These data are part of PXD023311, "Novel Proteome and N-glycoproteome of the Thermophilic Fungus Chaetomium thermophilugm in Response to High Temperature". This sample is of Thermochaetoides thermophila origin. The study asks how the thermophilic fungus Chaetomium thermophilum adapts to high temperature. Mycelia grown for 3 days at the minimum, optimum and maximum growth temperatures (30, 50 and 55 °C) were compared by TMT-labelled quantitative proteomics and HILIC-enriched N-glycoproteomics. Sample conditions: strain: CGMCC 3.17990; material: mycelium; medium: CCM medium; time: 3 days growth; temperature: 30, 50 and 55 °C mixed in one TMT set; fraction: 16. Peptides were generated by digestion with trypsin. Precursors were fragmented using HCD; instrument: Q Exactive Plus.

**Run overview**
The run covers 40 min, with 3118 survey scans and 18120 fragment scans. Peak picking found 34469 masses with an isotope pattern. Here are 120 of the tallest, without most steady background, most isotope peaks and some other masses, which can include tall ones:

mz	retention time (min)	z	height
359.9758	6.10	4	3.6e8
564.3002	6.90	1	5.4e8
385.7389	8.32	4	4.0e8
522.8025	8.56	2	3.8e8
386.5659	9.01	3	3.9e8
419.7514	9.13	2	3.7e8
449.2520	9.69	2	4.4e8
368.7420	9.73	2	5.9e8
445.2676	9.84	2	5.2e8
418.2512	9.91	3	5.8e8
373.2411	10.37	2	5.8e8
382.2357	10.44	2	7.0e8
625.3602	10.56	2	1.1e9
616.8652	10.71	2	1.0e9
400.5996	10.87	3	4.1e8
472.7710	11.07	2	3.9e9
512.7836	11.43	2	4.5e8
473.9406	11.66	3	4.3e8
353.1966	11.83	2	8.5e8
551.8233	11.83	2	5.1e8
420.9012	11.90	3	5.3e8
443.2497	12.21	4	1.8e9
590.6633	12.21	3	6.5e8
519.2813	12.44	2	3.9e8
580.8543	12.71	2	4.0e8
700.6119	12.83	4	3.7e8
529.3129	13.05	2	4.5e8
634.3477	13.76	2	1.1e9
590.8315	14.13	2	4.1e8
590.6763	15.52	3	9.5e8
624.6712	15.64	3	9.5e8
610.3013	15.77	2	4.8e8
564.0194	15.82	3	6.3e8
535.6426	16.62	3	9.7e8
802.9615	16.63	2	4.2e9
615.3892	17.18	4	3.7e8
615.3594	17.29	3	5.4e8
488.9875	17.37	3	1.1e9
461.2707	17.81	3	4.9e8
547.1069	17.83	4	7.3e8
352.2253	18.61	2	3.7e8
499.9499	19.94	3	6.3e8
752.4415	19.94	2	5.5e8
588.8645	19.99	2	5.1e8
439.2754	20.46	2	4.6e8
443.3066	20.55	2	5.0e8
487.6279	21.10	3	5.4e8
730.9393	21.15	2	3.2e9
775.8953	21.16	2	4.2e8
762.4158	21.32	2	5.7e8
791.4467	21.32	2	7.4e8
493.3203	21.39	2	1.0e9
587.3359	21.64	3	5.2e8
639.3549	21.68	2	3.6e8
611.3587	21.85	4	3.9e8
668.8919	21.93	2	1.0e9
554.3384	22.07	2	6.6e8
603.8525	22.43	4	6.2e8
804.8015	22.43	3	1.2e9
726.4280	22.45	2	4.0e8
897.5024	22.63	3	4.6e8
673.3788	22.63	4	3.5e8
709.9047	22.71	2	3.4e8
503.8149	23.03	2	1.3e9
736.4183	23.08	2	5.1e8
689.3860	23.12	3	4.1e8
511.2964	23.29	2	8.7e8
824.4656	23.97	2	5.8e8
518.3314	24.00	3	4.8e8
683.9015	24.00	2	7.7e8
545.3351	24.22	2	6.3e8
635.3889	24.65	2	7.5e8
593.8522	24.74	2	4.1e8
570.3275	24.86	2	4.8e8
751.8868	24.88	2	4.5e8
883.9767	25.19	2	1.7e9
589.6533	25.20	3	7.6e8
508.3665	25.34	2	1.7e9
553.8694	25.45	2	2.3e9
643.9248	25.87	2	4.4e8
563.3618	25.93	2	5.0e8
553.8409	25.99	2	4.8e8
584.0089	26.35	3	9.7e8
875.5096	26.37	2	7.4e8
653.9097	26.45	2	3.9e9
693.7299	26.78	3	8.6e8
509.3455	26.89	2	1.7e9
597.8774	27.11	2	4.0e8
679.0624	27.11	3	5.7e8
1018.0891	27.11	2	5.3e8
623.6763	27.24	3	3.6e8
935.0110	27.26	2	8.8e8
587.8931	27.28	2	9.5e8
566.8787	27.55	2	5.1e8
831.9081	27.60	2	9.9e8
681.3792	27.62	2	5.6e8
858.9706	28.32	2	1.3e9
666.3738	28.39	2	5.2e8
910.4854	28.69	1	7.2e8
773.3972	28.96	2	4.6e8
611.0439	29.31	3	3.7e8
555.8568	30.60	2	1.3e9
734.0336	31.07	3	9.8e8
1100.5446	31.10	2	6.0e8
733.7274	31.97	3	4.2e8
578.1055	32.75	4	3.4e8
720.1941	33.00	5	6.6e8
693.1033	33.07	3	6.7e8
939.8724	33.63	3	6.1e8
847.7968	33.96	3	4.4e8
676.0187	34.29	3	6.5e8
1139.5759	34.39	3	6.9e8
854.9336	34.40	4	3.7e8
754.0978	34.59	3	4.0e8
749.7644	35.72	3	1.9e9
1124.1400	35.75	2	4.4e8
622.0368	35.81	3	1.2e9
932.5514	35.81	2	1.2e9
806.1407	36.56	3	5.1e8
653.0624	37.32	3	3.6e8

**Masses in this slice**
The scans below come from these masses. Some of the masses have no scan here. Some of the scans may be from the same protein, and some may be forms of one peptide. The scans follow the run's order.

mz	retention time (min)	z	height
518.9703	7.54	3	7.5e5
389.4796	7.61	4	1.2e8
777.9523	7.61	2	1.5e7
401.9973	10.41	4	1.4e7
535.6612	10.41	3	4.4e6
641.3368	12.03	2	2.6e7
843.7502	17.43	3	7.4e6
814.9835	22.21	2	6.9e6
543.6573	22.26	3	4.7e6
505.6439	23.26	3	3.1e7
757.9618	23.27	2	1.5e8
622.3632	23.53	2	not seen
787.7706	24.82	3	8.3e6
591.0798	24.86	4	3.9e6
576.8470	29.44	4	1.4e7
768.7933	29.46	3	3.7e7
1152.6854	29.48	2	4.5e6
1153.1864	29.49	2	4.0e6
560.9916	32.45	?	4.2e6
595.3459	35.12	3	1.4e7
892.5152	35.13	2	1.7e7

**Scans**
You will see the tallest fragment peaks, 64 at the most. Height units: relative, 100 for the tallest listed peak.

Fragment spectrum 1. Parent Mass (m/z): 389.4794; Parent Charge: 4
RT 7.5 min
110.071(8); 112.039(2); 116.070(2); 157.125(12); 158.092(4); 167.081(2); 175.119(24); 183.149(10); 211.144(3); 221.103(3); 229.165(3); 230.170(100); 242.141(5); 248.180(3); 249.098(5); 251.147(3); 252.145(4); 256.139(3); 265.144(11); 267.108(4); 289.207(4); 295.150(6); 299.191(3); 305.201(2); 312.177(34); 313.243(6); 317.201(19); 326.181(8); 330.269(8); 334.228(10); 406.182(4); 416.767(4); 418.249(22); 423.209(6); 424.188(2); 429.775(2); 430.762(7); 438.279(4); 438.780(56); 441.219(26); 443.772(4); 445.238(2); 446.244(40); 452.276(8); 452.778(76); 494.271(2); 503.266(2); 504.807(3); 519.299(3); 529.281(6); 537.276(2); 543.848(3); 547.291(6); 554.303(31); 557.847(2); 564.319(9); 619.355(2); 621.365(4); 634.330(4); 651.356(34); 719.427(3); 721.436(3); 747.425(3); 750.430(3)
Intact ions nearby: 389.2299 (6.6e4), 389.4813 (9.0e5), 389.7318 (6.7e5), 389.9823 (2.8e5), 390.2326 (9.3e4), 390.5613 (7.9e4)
Proposed peptide: [+229.1629]-SETK[+229.1629]PLEHR
Assignment confidence: 99%
Protein: Saccharopine dehydrogenase [NAD(+), L-lysine-forming] (CTHT_0060440, G0SF14, Chaetomium thermophilum)
Fragment matches: y1 +R = 175.12; y2 +H = 312.18; y3 +E = 441.22; y4 +L = 554.30; y5 +P = 651.36; y5^2+ = 326.18; y6^2+ +K[+229.1629] = 504.81; b1 +[+229.1629]-S = 317.20; b2 +E = 446.24; b3 +T = 547.29; b4^2+ +K[+229.1629] = 452.78; b6^2+ +PL = 557.85; y1-NH3 = 158.09; y2-NH3 = 295.15; y3-H2O = 423.21; y3-NH3 = 424.19; y4-NH3 = 537.28; y5-NH3 = 634.33; b3-H2O = 529.28; b4-H2O^2+ = 443.77; a1 = 289.21; a2 = 418.25; a3 = 519.30; int(PL-CO) = 183.15; int(PL) = 211.14; int(EH-H2O) = 249.10; int(EH) = 267.11; imm H = 110.07; tag ion = 230.17

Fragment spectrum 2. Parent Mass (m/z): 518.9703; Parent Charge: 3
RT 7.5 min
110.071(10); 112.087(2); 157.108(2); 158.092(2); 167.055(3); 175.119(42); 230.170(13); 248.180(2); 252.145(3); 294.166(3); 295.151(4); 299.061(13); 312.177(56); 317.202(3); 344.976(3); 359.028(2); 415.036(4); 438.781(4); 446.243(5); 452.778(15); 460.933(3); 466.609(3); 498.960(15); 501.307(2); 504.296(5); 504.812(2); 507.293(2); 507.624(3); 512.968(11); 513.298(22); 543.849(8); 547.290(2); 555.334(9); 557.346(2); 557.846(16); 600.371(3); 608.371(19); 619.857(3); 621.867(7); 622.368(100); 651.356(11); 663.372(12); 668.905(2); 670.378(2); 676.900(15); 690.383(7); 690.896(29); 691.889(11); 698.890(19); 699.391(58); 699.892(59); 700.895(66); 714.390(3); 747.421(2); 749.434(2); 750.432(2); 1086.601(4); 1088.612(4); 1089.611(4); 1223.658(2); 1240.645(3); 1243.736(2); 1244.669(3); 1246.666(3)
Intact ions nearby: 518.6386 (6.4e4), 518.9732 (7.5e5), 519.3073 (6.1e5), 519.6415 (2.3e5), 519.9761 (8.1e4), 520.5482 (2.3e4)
The same neutral mass as scan 1, at another charge and at about the same time. Recurring here: that scan's b2, b3, b4^2+, b6^2+, y1, y2, y5 and y6^2+.
Proposed peptide: [+229.1629]-SETK[+229.1629]PLEHR
Assignment confidence: 99%
Protein: Saccharopine dehydrogenase [NAD(+), L-lysine-forming] (CTHT_0060440, G0SF14, Chaetomium thermophilum)
Fragment matches: y1 +R = 175.12; y2 +H = 312.18; y5 +PLE = 651.36; y6^2+ +K[+229.1629] = 504.81; y7^2+ +T = 555.33; y8^2+ +E = 619.86; b1 +[+229.1629]-S = 317.20; b2 +E = 446.24; b3 +T = 547.29; b4^2+ +K[+229.1629] = 452.78; b5^2+ +P = 501.31; b6^2+ +L = 557.85; b7 +E = 1243.74; b7^2+ = 622.37; b8^2+ +H = 690.90; y1-H2O = 157.11; y1-NH3 = 158.09; y2-H2O = 294.17; y2-NH3 = 295.15; prec-H2O^3+ = 512.97; prec-NH3^3+ = 513.30; imm H = 110.07; imm R-NH3 = 112.09; tag ion = 230.17

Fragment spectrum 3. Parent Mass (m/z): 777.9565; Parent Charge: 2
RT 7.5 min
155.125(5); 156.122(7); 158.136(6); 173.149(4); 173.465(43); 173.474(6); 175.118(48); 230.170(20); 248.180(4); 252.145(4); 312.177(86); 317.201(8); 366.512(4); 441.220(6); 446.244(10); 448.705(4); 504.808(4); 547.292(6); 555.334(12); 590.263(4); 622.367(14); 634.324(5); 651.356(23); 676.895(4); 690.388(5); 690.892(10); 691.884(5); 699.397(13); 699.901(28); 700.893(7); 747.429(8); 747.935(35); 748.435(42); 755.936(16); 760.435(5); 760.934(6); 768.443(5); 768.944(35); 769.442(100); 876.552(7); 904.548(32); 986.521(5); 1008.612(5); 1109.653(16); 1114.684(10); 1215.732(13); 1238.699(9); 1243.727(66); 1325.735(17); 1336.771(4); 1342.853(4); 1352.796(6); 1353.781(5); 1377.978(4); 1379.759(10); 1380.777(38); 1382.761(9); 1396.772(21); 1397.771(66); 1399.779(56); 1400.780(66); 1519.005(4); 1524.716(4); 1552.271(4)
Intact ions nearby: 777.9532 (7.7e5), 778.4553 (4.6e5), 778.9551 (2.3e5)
The same neutral mass as scan 2, at another charge and at about the same time. The peaks in common include scan 2's b7, b7^2+, b8^2+, y1, y2, y5, y6^2+ and y7^2+.
Proposed peptide: [+229.1629]-SETK[+229.1629]PLEHR
Assignment confidence: 90%
Protein: Saccharopine dehydrogenase [NAD(+), L-lysine-forming] (CTHT_0060440, G0SF14, Chaetomium thermophilum)
Fragment matches: y1 +R = 175.12; y2 +H = 312.18; y3 +E = 441.22; y5 +PL = 651.36; y6 +K[+229.1629] = 1008.61; y6^2+ = 504.81; y7 +T = 1109.65; y7^2+ = 555.33; y8 +E = 1238.70; b1 +[+229.1629]-S = 317.20; b2 +E = 446.24; b3 +T = 547.29; b4 +K[+229.1629] = 904.55; b6 +PL = 1114.68; b7 +E = 1243.73; b7^2+ = 622.37; b8 +H = 1380.78; b8^2+ = 690.89; y5-NH3 = 634.32; a4 = 876.55; a7 = 1215.73; a8 = 1352.80; prec-H2O^2+ = 768.94; prec-NH3^2+ = 769.44; tag ion = 230.17

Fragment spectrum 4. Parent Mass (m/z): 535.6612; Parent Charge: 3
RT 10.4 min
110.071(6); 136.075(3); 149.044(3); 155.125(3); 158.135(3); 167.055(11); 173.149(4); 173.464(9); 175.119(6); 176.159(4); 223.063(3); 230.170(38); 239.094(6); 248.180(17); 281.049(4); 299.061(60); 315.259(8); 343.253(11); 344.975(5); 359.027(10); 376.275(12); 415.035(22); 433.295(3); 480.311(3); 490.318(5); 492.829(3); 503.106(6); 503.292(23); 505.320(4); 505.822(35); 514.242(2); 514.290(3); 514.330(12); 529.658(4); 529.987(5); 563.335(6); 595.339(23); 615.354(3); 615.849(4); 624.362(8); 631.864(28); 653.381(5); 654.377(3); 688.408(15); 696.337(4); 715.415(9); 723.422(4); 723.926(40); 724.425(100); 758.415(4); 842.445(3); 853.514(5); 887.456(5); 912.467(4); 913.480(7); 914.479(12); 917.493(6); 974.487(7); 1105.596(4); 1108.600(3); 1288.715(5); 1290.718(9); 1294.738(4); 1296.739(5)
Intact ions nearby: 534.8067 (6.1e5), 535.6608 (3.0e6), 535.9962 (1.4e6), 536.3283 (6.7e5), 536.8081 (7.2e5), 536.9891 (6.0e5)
Proposed peptide: [+229.1629]-LHDK[+229.1629]YNK[+229.1629]
Assignment confidence: 99%
Protein: Uncharacterized protein (CTHT_0012320, G0S147, Chaetomium thermophilum)
Fragment matches: y1 +K[+229.1629] = 376.28; y2 +N = 490.32; y3 +Y = 653.38; y4^2+ +K[+229.1629] = 505.82; y5^2+ +D = 563.34; y6^2+ +H = 631.86; b1 +[+229.1629]-L = 343.25; b2 +H = 480.31; b3 +D = 595.34; b6^2+ +K[+229.1629]YN = 615.35; a1 = 315.26; prec-H2O^3+ = 529.66; prec-NH3^3+ = 529.99; imm H = 110.07; imm Y = 136.08; tag ion = 230.17

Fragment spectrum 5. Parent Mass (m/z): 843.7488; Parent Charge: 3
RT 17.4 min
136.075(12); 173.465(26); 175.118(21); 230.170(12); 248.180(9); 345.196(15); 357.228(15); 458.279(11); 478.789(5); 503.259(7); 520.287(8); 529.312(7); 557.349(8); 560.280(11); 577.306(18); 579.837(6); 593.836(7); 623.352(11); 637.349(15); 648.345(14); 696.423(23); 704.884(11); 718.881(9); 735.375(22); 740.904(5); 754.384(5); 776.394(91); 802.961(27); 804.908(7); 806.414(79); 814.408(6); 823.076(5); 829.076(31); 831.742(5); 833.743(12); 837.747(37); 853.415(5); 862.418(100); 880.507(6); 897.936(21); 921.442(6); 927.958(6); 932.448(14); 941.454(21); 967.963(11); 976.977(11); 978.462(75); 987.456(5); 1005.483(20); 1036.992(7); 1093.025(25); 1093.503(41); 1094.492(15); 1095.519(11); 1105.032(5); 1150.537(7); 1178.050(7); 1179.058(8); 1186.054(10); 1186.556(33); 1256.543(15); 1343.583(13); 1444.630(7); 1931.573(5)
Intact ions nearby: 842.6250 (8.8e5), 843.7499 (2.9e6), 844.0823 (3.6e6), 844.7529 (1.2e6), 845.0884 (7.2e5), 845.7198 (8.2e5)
Proposed peptide: [+229.1629]-DLVRPSSTTSYDGDASAGPTFR
Assignment confidence: 99%
Protein: Uncharacterized protein (CTHT_0073780, G0SHY1, Chaetomium thermophilum)
Fragment matches: y1 +R = 175.12; y4 +PTF = 520.29; y5 +G = 577.31; y6 +A = 648.35; y7 +S = 735.38; y8 +A = 806.41; y9 +D = 921.44; y10 +G = 978.46; y12 +YD = 1256.54; y13 +S = 1343.58; y14 +T = 1444.63; y21^2+ = 1093.03; b1 +[+229.1629]-D = 345.20; b2 +L = 458.28; b3 +V = 557.35; b4^2+ +R = 357.23; b9^2+ = 593.84; b10^2+ +S = 637.35; b11^2+ +Y = 718.88; b12^2+ +D = 776.39; b13^2+ +G = 804.91; b14^2+ +D = 862.42; b15^2+ +A = 897.94; b16^2+ +S = 941.45; b17^2+ +A = 976.98; b18^2+ +G = 1005.48; y4-NH3 = 503.26; y5-NH3 = 560.28; b4-NH3 = 696.42; b6-NH3 = 880.51; b14-H2O^2+ = 853.42; b16-H2O^2+ = 932.45; b17-H2O^2+ = 967.96; b20-H2O^2+ = 1095.52; prec-H2O^3+ = 837.75; imm Y = 136.08; tag ion = 230.17

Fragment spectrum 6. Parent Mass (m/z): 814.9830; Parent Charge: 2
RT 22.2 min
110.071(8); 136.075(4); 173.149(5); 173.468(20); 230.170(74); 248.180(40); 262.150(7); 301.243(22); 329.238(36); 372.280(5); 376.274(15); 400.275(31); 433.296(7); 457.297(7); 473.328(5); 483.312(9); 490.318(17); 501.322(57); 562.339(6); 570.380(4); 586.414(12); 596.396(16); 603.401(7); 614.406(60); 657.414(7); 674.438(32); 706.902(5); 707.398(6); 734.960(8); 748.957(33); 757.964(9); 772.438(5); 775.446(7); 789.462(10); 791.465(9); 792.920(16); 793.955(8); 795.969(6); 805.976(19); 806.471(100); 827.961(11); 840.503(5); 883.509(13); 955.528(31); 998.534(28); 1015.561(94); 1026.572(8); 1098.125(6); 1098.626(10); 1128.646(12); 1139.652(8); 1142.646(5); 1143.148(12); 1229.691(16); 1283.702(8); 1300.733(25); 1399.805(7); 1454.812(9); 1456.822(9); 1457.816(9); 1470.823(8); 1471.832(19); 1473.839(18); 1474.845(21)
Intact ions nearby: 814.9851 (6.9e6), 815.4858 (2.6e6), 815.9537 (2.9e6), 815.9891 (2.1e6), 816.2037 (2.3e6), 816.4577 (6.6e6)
Proposed peptide: [+229.1629]-VATLPEDALK[+229.1629]N
Assignment confidence: 99%
Protein: Saccharopine dehydrogenase [NAD(+), L-lysine-forming] (CTHT_0060440, G0SF14, Chaetomium thermophilum)
Fragment matches: y2 +K[+229.1629]N = 490.32; y3 +L = 603.40; y4 +A = 674.44; y5 +D = 789.46; y7 +PE = 1015.56; y8 +L = 1128.65; y9 +T = 1229.69; y10 +A = 1300.73; b1 +[+229.1629]-V = 329.24; b2 +A = 400.28; b3 +T = 501.32; b4 +L = 614.41; b6 +PE = 840.50; b7 +D = 955.53; b8 +A = 1026.57; b9 +L = 1139.65; b10^2+ +K[+229.1629] = 748.96; y4-NH3 = 657.41; y5-NH3 = 772.44; y7-NH3 = 998.53; y10-NH3 = 1283.70; b3-H2O = 483.31; b4-H2O = 596.40; a1 = 301.24; a2 = 372.28; a3 = 473.33; a4 = 586.41; prec-H2O^2+ = 805.98; prec-NH3^2+ = 806.47; int(PEDALK[+229.1629]) = 883.51; tag ion = 230.17

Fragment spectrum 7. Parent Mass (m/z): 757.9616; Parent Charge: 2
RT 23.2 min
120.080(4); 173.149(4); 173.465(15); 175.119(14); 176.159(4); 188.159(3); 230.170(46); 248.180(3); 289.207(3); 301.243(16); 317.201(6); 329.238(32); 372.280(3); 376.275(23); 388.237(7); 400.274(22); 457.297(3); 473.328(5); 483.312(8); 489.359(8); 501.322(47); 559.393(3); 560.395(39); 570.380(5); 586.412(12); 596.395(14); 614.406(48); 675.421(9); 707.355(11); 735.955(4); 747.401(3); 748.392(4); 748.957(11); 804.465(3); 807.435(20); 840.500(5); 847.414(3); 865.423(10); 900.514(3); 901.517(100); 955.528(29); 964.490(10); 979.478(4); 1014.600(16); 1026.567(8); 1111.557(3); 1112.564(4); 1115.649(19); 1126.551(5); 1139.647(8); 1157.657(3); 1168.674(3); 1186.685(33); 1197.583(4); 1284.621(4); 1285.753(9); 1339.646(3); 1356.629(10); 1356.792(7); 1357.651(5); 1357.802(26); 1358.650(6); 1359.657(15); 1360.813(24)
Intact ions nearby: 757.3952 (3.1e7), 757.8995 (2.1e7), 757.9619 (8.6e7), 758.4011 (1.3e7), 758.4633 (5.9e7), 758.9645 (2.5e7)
Relative to scan 6, the neutral mass is about 114.04 Da lighter. The peaks in common include scan 6's b1, b2, b3, b4, b6, b7, b8 and b9. Moved by the same mass: that scan's y2 to 376.28 (y1 here), y3 to 489.36 (y2 here), y4 to 560.40 (y3 here), y5 to 675.42 (y4 here), y7 to 901.52 (y6 here).
Proposed peptide: [+229.1629]-VATLPEDALK[+229.1629]
Assignment confidence: 99%
Protein: Saccharopine dehydrogenase [NAD(+), L-lysine-forming] (CTHT_0060440, G0SF14, Chaetomium thermophilum)
Fragment matches: y1 +K[+229.1629] = 376.28; y2 +L = 489.36; y3 +A = 560.40; y4 +D = 675.42; y5 +E = 804.47; y6 +P = 901.52; y7 +L = 1014.60; y8 +T = 1115.65; y9 +A = 1186.69; b1 +[+229.1629]-V = 329.24; b2 +A = 400.27; b3 +T = 501.32; b4 +L = 614.41; b6 +PE = 840.50; b7 +D = 955.53; b8 +A = 1026.57; b9 +L = 1139.65; y9-H2O = 1168.67; b3-H2O = 483.31; b4-H2O = 596.40; a1 = 301.24; a2 = 372.28; a3 = 473.33; a4 = 586.41; prec-H2O^2+ = 748.96; tag ion = 230.17

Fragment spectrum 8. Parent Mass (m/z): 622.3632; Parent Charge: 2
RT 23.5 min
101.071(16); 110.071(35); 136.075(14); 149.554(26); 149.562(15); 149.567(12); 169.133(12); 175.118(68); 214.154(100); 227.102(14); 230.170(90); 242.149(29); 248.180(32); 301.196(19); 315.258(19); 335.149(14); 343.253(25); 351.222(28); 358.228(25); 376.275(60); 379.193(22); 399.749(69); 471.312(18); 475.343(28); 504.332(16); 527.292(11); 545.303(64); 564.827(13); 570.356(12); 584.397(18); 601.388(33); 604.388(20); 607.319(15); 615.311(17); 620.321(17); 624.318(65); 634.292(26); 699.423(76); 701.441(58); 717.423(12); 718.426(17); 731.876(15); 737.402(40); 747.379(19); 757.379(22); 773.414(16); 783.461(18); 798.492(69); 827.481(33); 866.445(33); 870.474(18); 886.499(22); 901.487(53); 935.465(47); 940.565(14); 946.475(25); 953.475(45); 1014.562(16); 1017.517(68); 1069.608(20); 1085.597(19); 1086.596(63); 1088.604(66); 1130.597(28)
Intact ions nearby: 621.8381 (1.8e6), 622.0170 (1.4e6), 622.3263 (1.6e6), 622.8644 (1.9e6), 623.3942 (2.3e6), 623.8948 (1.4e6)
Proposed peptide: [+229.1629]-QLLDQLER
Assignment confidence: 99%
Protein: mRNA-capping enzyme subunit alpha (CTHT_0023020, G0S4P1, Chaetomium thermophilum)
Fragment matches: y1 +R = 175.12; y4 +QLE = 545.30; y6 +LD = 773.41; y7 +L = 886.50; b1 +[+229.1629]-Q = 358.23; b2 +L = 471.31; b3 +L = 584.40; b4 +D = 699.42; b5 +Q = 827.48; b6 +L = 940.57; b7 +E = 1069.61; y4-H2O = 527.29; imm Q = 101.07; tag ion = 230.17
Likely co-fragmented peptide: [+229.1629]-SSGYIESLPPEVK[+229.1629], charge 3, m/z 622.02; its peaks: y1 = 376.28; y2 = 475.34; y3 = 604.39; b4 = 624.32; y4 = 701.44; b5 = 737.40; y5 = 798.49; b6 = 866.45; b7 = 953.48

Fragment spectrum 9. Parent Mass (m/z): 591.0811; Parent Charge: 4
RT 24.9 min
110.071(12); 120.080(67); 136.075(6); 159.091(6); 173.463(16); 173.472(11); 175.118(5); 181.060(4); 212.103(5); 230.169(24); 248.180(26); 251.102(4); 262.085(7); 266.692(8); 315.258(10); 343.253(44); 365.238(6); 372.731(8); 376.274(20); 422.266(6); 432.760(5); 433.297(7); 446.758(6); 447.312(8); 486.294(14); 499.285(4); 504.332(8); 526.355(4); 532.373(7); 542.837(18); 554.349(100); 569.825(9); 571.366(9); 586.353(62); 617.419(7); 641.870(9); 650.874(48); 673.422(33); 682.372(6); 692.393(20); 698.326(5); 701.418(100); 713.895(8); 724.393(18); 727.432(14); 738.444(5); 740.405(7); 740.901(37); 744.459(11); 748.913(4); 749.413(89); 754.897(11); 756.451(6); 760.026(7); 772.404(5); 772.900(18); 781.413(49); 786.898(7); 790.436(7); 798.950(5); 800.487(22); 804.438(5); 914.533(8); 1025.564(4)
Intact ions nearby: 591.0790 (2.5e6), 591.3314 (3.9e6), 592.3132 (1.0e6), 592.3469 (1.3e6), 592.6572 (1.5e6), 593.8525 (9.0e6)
Proposed peptide: [+229.1629]-IPNFVNM[+15.9949]ESLQVPDRK[+229.1629]
Assignment confidence: 99%
Protein: Saccharopine dehydrogenase [NAD(+), L-lysine-forming] (CTHT_0060440, G0SF14, Chaetomium thermophilum)
Fragment matches: y1 +K[+229.1629] = 376.27; y2 +R = 532.37; y2^2+ = 266.69; y4 +PD = 744.46; y4^2+ = 372.73; y5^2+ +V = 422.27; y6^2+ +Q = 486.29; y7^2+ +L = 542.84; y8^2+ +S = 586.35; y9^2+ +E = 650.87; y10^2+ +M[+15.9949] = 724.39; y11^2+ +N = 781.41; b1 +[+229.1629]-I = 343.25; b3 +PN = 554.35; b4 +F = 701.42; b5 +V = 800.49; b6 +N = 914.53; y4-NH3 = 727.43; y9-H2O^2+ = 641.87; y10-CH4SO^2+ = 692.39; y11-CH4SO^2+ = 749.41; y11-H2O^2+ = 772.40; y11-NH3^2+ = 772.90; a1 = 315.26; a3 = 526.36; a4 = 673.42; int(PN) = 212.10; int(NM[+15.9949]) = 262.09; imm F = 120.08; tag ion = 230.17

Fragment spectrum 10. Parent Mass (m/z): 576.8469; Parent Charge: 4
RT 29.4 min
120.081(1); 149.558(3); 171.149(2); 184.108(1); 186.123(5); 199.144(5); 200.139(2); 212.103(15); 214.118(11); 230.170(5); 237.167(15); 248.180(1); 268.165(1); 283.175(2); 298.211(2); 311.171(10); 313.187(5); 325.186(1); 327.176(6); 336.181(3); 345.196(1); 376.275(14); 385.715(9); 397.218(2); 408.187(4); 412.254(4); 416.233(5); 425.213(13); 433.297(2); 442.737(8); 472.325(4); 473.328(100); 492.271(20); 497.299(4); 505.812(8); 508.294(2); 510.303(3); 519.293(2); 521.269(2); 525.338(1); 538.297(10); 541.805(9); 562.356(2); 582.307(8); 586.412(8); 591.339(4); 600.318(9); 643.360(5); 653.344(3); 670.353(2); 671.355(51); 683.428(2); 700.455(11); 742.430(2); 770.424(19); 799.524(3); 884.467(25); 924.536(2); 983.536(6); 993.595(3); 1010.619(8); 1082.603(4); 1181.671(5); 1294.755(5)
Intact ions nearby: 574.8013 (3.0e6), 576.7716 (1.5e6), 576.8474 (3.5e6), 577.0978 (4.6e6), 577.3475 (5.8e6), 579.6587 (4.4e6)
Proposed peptide: [+229.1629]-DAPSAVNVVVIPNVNLPK[+229.1629]
Assignment confidence: 99%
Protein: Uncharacterized protein (CTHT_0012320, G0S147, Chaetomium thermophilum)
Fragment matches: y1 +K[+229.1629] = 376.28; y2 +P = 473.33; y2^2+ = 237.17; y3 +L = 586.41; y4 +N = 700.46; y5 +V = 799.52; y7 +PN = 1010.62; y7^2+ = 505.81; y8^2+ +I = 562.36; b1 +[+229.1629]-D = 345.20; b2 +A = 416.23; b4 +PS = 600.32; b5 +A = 671.36; b6 +V = 770.42; b7 +N = 884.47; b8 +V = 983.54; b9 +V = 1082.60; b10 +V = 1181.67; b11 +I = 1294.76; y4-NH3 = 683.43; y7-NH3 = 993.60; y7-NH3^2+ = 497.30; b4-H2O = 582.31; b5-H2O = 653.34; a5 = 643.36; a6 = 742.43; int(VV-CO) = 171.15; int(PN-CO) = 184.11; int(VN-CO) = 186.12; int(VV) = 199.14; int(PN) = 212.10; int(VN) = 214.12; int(VVV) = 298.21; int(PNV) = 311.17; int(VNV) = 313.19; int(IPN) = 325.19; int(VNVV) = 412.25; int(PNVN) = 425.21; int(PNVNL) = 538.30; tag ion = 230.17

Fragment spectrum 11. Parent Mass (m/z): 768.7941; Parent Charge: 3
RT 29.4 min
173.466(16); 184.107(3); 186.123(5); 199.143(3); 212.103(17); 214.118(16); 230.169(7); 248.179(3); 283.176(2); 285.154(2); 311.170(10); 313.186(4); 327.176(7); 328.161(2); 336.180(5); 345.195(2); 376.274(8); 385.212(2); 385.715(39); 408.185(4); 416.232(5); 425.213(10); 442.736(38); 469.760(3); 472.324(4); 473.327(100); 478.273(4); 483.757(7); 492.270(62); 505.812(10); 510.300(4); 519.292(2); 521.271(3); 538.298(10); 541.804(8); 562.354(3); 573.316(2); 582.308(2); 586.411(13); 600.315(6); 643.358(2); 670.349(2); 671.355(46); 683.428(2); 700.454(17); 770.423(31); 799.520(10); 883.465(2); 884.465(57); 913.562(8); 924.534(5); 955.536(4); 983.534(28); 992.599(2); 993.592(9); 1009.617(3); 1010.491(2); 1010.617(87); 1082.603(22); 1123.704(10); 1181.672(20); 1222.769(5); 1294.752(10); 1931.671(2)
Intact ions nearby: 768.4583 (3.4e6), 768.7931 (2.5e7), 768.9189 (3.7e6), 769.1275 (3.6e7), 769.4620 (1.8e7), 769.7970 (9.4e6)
The same neutral mass as scan 10, in a different charge state and at about the same time. The peaks in common include that scan's y1, y2, y3, y4, y5, y7, y7^2+ and y8^2+.
Proposed peptide: [+229.1629]-DAPSAVNVVVIPNVNLPK[+229.1629]
Assignment confidence: 99%
Protein: Uncharacterized protein (CTHT_0012320, G0S147, Chaetomium thermophilum)
Fragment matches: y1 +K[+229.1629] = 376.27; y2 +P = 473.33; y3 +L = 586.41; y4 +N = 700.45; y5 +V = 799.52; y6 +N = 913.56; y7 +P = 1010.62; y7^2+ = 505.81; y8 +I = 1123.70; y8^2+ = 562.35; y9 +V = 1222.77; b1 +[+229.1629]-D = 345.20; b2 +A = 416.23; b4 +PS = 600.32; b5 +A = 671.36; b6 +V = 770.42; b7 +N = 884.47; b8 +V = 983.53; b9 +V = 1082.60; b10 +V = 1181.67; b11 +I = 1294.75; y4-NH3 = 683.43; y7-NH3 = 993.59; b4-H2O = 582.31; a5 = 643.36; a8 = 955.54; int(PN-CO) = 184.11; int(VN-CO) = 186.12; int(VV) = 199.14; int(PN) = 212.10; int(VN) = 214.12; int(AVN) = 285.15; int(PNV) = 311.17; int(VNV) = 313.19; int(NVN) = 328.16; int(PNVN) = 425.21; int(PNVNL) = 538.30; tag ion = 230.17

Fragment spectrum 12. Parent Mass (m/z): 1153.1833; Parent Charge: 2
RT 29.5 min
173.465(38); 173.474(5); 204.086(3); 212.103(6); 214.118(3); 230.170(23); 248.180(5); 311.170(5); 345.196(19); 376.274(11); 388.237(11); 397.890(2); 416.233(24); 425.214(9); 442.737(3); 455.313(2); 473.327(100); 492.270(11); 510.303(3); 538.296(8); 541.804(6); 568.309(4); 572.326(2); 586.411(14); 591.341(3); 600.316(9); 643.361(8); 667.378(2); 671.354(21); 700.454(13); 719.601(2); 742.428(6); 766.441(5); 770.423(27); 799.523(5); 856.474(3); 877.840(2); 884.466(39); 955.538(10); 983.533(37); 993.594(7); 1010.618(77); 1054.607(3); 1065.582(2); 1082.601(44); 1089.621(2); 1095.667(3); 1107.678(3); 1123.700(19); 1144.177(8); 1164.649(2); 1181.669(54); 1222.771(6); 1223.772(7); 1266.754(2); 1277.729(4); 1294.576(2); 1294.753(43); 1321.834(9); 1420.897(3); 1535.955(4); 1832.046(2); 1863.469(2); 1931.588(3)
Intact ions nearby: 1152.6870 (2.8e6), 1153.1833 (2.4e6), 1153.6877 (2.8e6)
Proposed peptide: [+229.1629]-DAPSAVNVVVIPNVNLPK[+229.1629] selected as M+1
Assignment confidence: 99%
Protein: Uncharacterized protein (CTHT_0012320, G0S147, Chaetomium thermophilum)
Fragment matches: y1 +K[+229.1629] = 376.27; y2 +P = 473.33; y3 +L = 586.41; y4 +N = 700.45; y5 +V = 799.52; y7 +PN = 1010.62; y8 +I = 1123.70; y9 +V = 1222.77; y10 +V = 1321.83; y11 +V = 1420.90; b1 +[+229.1629]-D = 345.20; b2 +A = 416.23; b4 +PS = 600.32; b5 +A = 671.35; b6 +V = 770.42; b7 +N = 884.47; b8 +V = 983.53; b9 +V = 1082.60; b10 +V = 1181.67; b11 +I = 1294.75; b16 = 1832.05; y2-H2O = 455.31; y7-NH3 = 993.59; b9-NH3 = 1065.58; b10-NH3 = 1164.65; b11-NH3 = 1277.73; a2 = 388.24; a4 = 572.33; a5 = 643.36; a6 = 742.43; a7 = 856.47; a8 = 955.54; a9 = 1054.61; a11 = 1266.75; prec-NH3^2+ = 1144.18; int(PN) = 212.10; int(VN) = 214.12; int(PNV) = 311.17; int(PNVN) = 425.21; int(PNVNL) = 538.30; int(PSAVNV) = 568.31; tag ion = 230.17; y9 13C = 1223.77

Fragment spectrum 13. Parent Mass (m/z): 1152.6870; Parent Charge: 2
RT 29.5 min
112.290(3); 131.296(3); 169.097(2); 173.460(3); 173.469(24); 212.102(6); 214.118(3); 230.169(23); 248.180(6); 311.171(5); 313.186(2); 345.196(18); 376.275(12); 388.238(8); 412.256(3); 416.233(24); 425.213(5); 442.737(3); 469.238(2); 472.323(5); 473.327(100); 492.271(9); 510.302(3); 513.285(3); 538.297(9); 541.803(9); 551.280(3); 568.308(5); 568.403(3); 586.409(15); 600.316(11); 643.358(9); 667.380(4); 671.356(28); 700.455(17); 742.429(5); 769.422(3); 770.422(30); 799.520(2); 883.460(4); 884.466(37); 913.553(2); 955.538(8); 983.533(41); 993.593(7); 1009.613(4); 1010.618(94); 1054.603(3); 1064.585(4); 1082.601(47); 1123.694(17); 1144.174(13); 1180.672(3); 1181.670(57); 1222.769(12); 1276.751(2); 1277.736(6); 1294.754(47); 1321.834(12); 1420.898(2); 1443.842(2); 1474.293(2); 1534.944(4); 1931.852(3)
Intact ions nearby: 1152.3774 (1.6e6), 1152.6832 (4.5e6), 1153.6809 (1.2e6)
Same neutral mass as scan 10, in a different charge state and at about the same time. Recurring here: scan 10's b10, b11, y1, y2, y3, y4, y5 and y7.
Proposed peptide: [+229.1629]-DAPSAVNVVVIPNVNLPK[+229.1629]
Assignment confidence: 99%
Protein: Uncharacterized protein (CTHT_0012320, G0S147, Chaetomium thermophilum)
Fragment matches: y1 +K[+229.1629] = 376.28; y2 +P = 473.33; y3 +L = 586.41; y4 +N = 700.46; y5 +V = 799.52; y7 +PN = 1010.62; y8 +I = 1123.69; y9 +V = 1222.77; y10 +V = 1321.83; y11 +V = 1420.90; y12 +N = 1534.94; b1 +[+229.1629]-D = 345.20; b2 +A = 416.23; b3 +P = 513.29; b4 +S = 600.32; b5 +A = 671.36; b6 +V = 770.42; b7 +N = 884.47; b8 +V = 983.53; b9 +V = 1082.60; b10 +V = 1181.67; b11 +I = 1294.75; y3-H2O = 568.40; y7-NH3 = 993.59; b9-H2O = 1064.59; b11-H2O = 1276.75; b11-NH3 = 1277.74; a2 = 388.24; a5 = 643.36; a6 = 742.43; a8 = 955.54; a9 = 1054.60; prec-NH3^2+ = 1144.17; int(AP) = 169.10; int(PN) = 212.10; int(VN) = 214.12; int(PNV) = 311.17; int(VNV) = 313.19; int(VNVV) = 412.26; int(PNVN) = 425.21; int(PSAVN) = 469.24; int(PNVNL) = 538.30; int(PSAVNV) = 568.31; tag ion = 230.17

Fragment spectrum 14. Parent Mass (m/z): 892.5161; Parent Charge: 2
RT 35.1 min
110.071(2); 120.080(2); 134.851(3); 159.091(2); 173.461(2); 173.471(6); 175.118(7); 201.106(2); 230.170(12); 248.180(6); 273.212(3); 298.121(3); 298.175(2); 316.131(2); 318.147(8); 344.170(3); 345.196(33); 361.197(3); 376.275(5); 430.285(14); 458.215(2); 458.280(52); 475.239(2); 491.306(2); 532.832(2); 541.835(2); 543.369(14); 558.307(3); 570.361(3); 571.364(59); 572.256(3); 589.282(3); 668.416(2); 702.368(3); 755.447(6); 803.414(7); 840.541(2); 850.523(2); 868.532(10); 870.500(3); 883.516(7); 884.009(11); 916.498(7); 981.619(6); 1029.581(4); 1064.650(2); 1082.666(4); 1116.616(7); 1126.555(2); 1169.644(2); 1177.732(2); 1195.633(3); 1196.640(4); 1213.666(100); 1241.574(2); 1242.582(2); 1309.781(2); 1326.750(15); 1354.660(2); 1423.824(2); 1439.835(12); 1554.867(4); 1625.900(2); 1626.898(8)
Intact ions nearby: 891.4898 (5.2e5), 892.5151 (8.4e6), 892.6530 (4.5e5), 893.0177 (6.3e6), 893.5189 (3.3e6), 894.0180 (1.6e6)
Proposed peptide: [+229.1629]-DLLPSLLTLNNWR
Assignment confidence: 99%
Protein: Saccharopine dehydrogenase [NAD(+), L-lysine-forming] (CTHT_0060440, G0SF14, Chaetomium thermophilum)
Fragment matches: y1 +R = 175.12; y2 +W = 361.20; y3 +N = 475.24; y4 +N = 589.28; y5 +L = 702.37; y6 +T = 803.41; y7 +L = 916.50; y8 +L = 1029.58; y9 +S = 1116.62; y10 +P = 1213.67; y11 +L = 1326.75; y12 +L = 1439.84; b1 +[+229.1629]-D = 345.20; b2 +L = 458.28; b3 +L = 571.36; b4 +P = 668.42; b5 +S = 755.45; b6 +L = 868.53; b7 +L = 981.62; b8 +T = 1082.67; b10 +LN = 1309.78; b11 +N = 1423.82; y2-NH3 = 344.17; y3-NH3 = 458.22; y4-NH3 = 572.26; y10-NH3 = 1196.64; b6-H2O = 850.52; b8-H2O = 1064.65; b9-H2O = 1177.73; a2 = 430.29; a3 = 543.37; a6 = 840.54; prec-H2O^2+ = 883.52; prec-NH3^2+ = 884.01; int(LPS) = 298.18; imm W = 159.09; tag ion = 230.17

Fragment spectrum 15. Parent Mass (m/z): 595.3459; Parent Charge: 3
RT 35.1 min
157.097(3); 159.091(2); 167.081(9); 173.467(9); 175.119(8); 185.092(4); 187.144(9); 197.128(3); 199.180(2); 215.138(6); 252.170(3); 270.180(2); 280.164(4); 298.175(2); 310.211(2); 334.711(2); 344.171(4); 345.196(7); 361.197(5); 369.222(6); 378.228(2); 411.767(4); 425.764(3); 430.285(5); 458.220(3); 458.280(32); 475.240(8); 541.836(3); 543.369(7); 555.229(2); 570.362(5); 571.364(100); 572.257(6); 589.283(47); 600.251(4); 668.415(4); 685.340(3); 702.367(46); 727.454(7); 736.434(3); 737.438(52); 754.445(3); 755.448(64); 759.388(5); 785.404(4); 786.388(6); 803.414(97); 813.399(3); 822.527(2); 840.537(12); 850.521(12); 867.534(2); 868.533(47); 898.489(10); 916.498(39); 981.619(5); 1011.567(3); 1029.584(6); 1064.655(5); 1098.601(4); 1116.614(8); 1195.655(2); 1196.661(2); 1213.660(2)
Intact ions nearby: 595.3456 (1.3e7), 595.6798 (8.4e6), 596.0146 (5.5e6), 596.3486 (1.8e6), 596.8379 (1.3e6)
Same neutral mass as scan 14, in a different charge state and at about the same time. The peaks in common include scan 14's y3, y4, y5, y6, y7, y8, y9 and y10.
Proposed peptide: [+229.1629]-DLLPSLLTLNNWR
Assignment confidence: 99%
Protein: Saccharopine dehydrogenase [NAD(+), L-lysine-forming] (CTHT_0060440, G0SF14, Chaetomium thermophilum)
Fragment matches: y1 +R = 175.12; y2 +W = 361.20; y3 +N = 475.24; y4 +N = 589.28; y5 +L = 702.37; y6 +T = 803.41; y7 +L = 916.50; y8 +L = 1029.58; y9 +S = 1116.61; y10 +P = 1213.66; b1 +[+229.1629]-D = 345.20; b2 +L = 458.28; b3 +L = 571.36; b4 +P = 668.42; b5 +S = 755.45; b6 +L = 868.53; b7 +L = 981.62; y2-NH3 = 344.17; y4-NH3 = 572.26; y5-NH3 = 685.34; y6-H2O = 785.40; y6-NH3 = 786.39; y7-H2O = 898.49; y8-H2O = 1011.57; y9-H2O = 1098.60; y10-H2O = 1195.66; b5-H2O = 737.44; b6-H2O = 850.52; b8-H2O = 1064.66; a2 = 430.29; a3 = 543.37; a5 = 727.45; a6 = 840.54; int(PS-CO) = 157.10; int(PS-H2O) = 167.08; int(PS) = 185.09; int(LT-CO) = 187.14; int(LT-H2O) = 197.13; int(LT) = 215.14; int(LPS-H2O) = 280.16; int(LPS) = 298.18; imm W = 159.09; y10-H2O 13C = 1196.66

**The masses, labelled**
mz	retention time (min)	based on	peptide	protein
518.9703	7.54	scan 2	[+229.1629]-SETK[+229.1629]PLEHR	Saccharopine dehydrogenase [NAD(+), L-lysine-forming] (G0SF14)
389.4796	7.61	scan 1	[+229.1629]-SETK[+229.1629]PLEHR	Saccharopine dehydrogenase [NAD(+), L-lysine-forming] (G0SF14)
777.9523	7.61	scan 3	[+229.1629]-SETK[+229.1629]PLEHR	Saccharopine dehydrogenase [NAD(+), L-lysine-forming] (G0SF14)
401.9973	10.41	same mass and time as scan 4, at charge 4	[+229.1629]-LHDK[+229.1629]YNK[+229.1629]	Uncharacterized protein (G0S147)
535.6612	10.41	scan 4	[+229.1629]-LHDK[+229.1629]YNK[+229.1629]	Uncharacterized protein (G0S147)
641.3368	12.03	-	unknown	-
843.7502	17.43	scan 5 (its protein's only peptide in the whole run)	[+229.1629]-DLVRPSSTTSYDGDASAGPTFR	Uncharacterized protein (G0SHY1) (rests on one peptide)
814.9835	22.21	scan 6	[+229.1629]-VATLPEDALK[+229.1629]N	Saccharopine dehydrogenase [NAD(+), L-lysine-forming] (G0SF14)
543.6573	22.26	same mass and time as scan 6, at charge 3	[+229.1629]-VATLPEDALK[+229.1629]N	Saccharopine dehydrogenase [NAD(+), L-lysine-forming] (G0SF14)
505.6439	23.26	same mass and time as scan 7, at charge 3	[+229.1629]-VATLPEDALK[+229.1629]	Saccharopine dehydrogenase [NAD(+), L-lysine-forming] (G0SF14)
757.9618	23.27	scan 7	[+229.1629]-VATLPEDALK[+229.1629]	Saccharopine dehydrogenase [NAD(+), L-lysine-forming] (G0SF14)
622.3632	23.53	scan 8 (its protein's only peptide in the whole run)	[+229.1629]-QLLDQLER	mRNA-capping enzyme subunit alpha (G0S4P1) (rests on one peptide)
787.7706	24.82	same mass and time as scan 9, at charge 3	[+229.1629]-IPNFVNM[+15.9949]ESLQVPDRK[+229.1629]	Saccharopine dehydrogenase [NAD(+), L-lysine-forming] (G0SF14)
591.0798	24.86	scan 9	[+229.1629]-IPNFVNM[+15.9949]ESLQVPDRK[+229.1629]	Saccharopine dehydrogenase [NAD(+), L-lysine-forming] (G0SF14)
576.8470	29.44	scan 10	[+229.1629]-DAPSAVNVVVIPNVNLPK[+229.1629]	Uncharacterized protein (G0S147)
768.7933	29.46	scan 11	[+229.1629]-DAPSAVNVVVIPNVNLPK[+229.1629]	Uncharacterized protein (G0S147)
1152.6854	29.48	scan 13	[+229.1629]-DAPSAVNVVVIPNVNLPK[+229.1629]	Uncharacterized protein (G0S147)
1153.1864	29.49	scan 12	[+229.1629]-DAPSAVNVVVIPNVNLPK[+229.1629] selected as M+1	Uncharacterized protein (G0S147)
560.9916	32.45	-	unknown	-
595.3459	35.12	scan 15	[+229.1629]-DLLPSLLTLNNWR	Saccharopine dehydrogenase [NAD(+), L-lysine-forming] (G0SF14)
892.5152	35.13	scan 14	[+229.1629]-DLLPSLLTLNNWR	Saccharopine dehydrogenase [NAD(+), L-lysine-forming] (G0SF14)

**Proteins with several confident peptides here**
- Scans 1, 2, 3, 6, 7, 9, 14 and 15: 5 peptides of Saccharopine dehydrogenase [NAD(+), L-lysine-forming] (CTHT_0060440, G0SF14, Chaetomium thermophilum). These scans cover residues 10-18, 273-288, 354-366 and 382-392 of its 392 residues.
- Scans 4, 10, 11, 12 and 13: 2 peptides of Uncharacterized protein (CTHT_0012320, G0S147, Chaetomium thermophilum). These scans cover residues 96-113 and 115-121 of its 127 residues.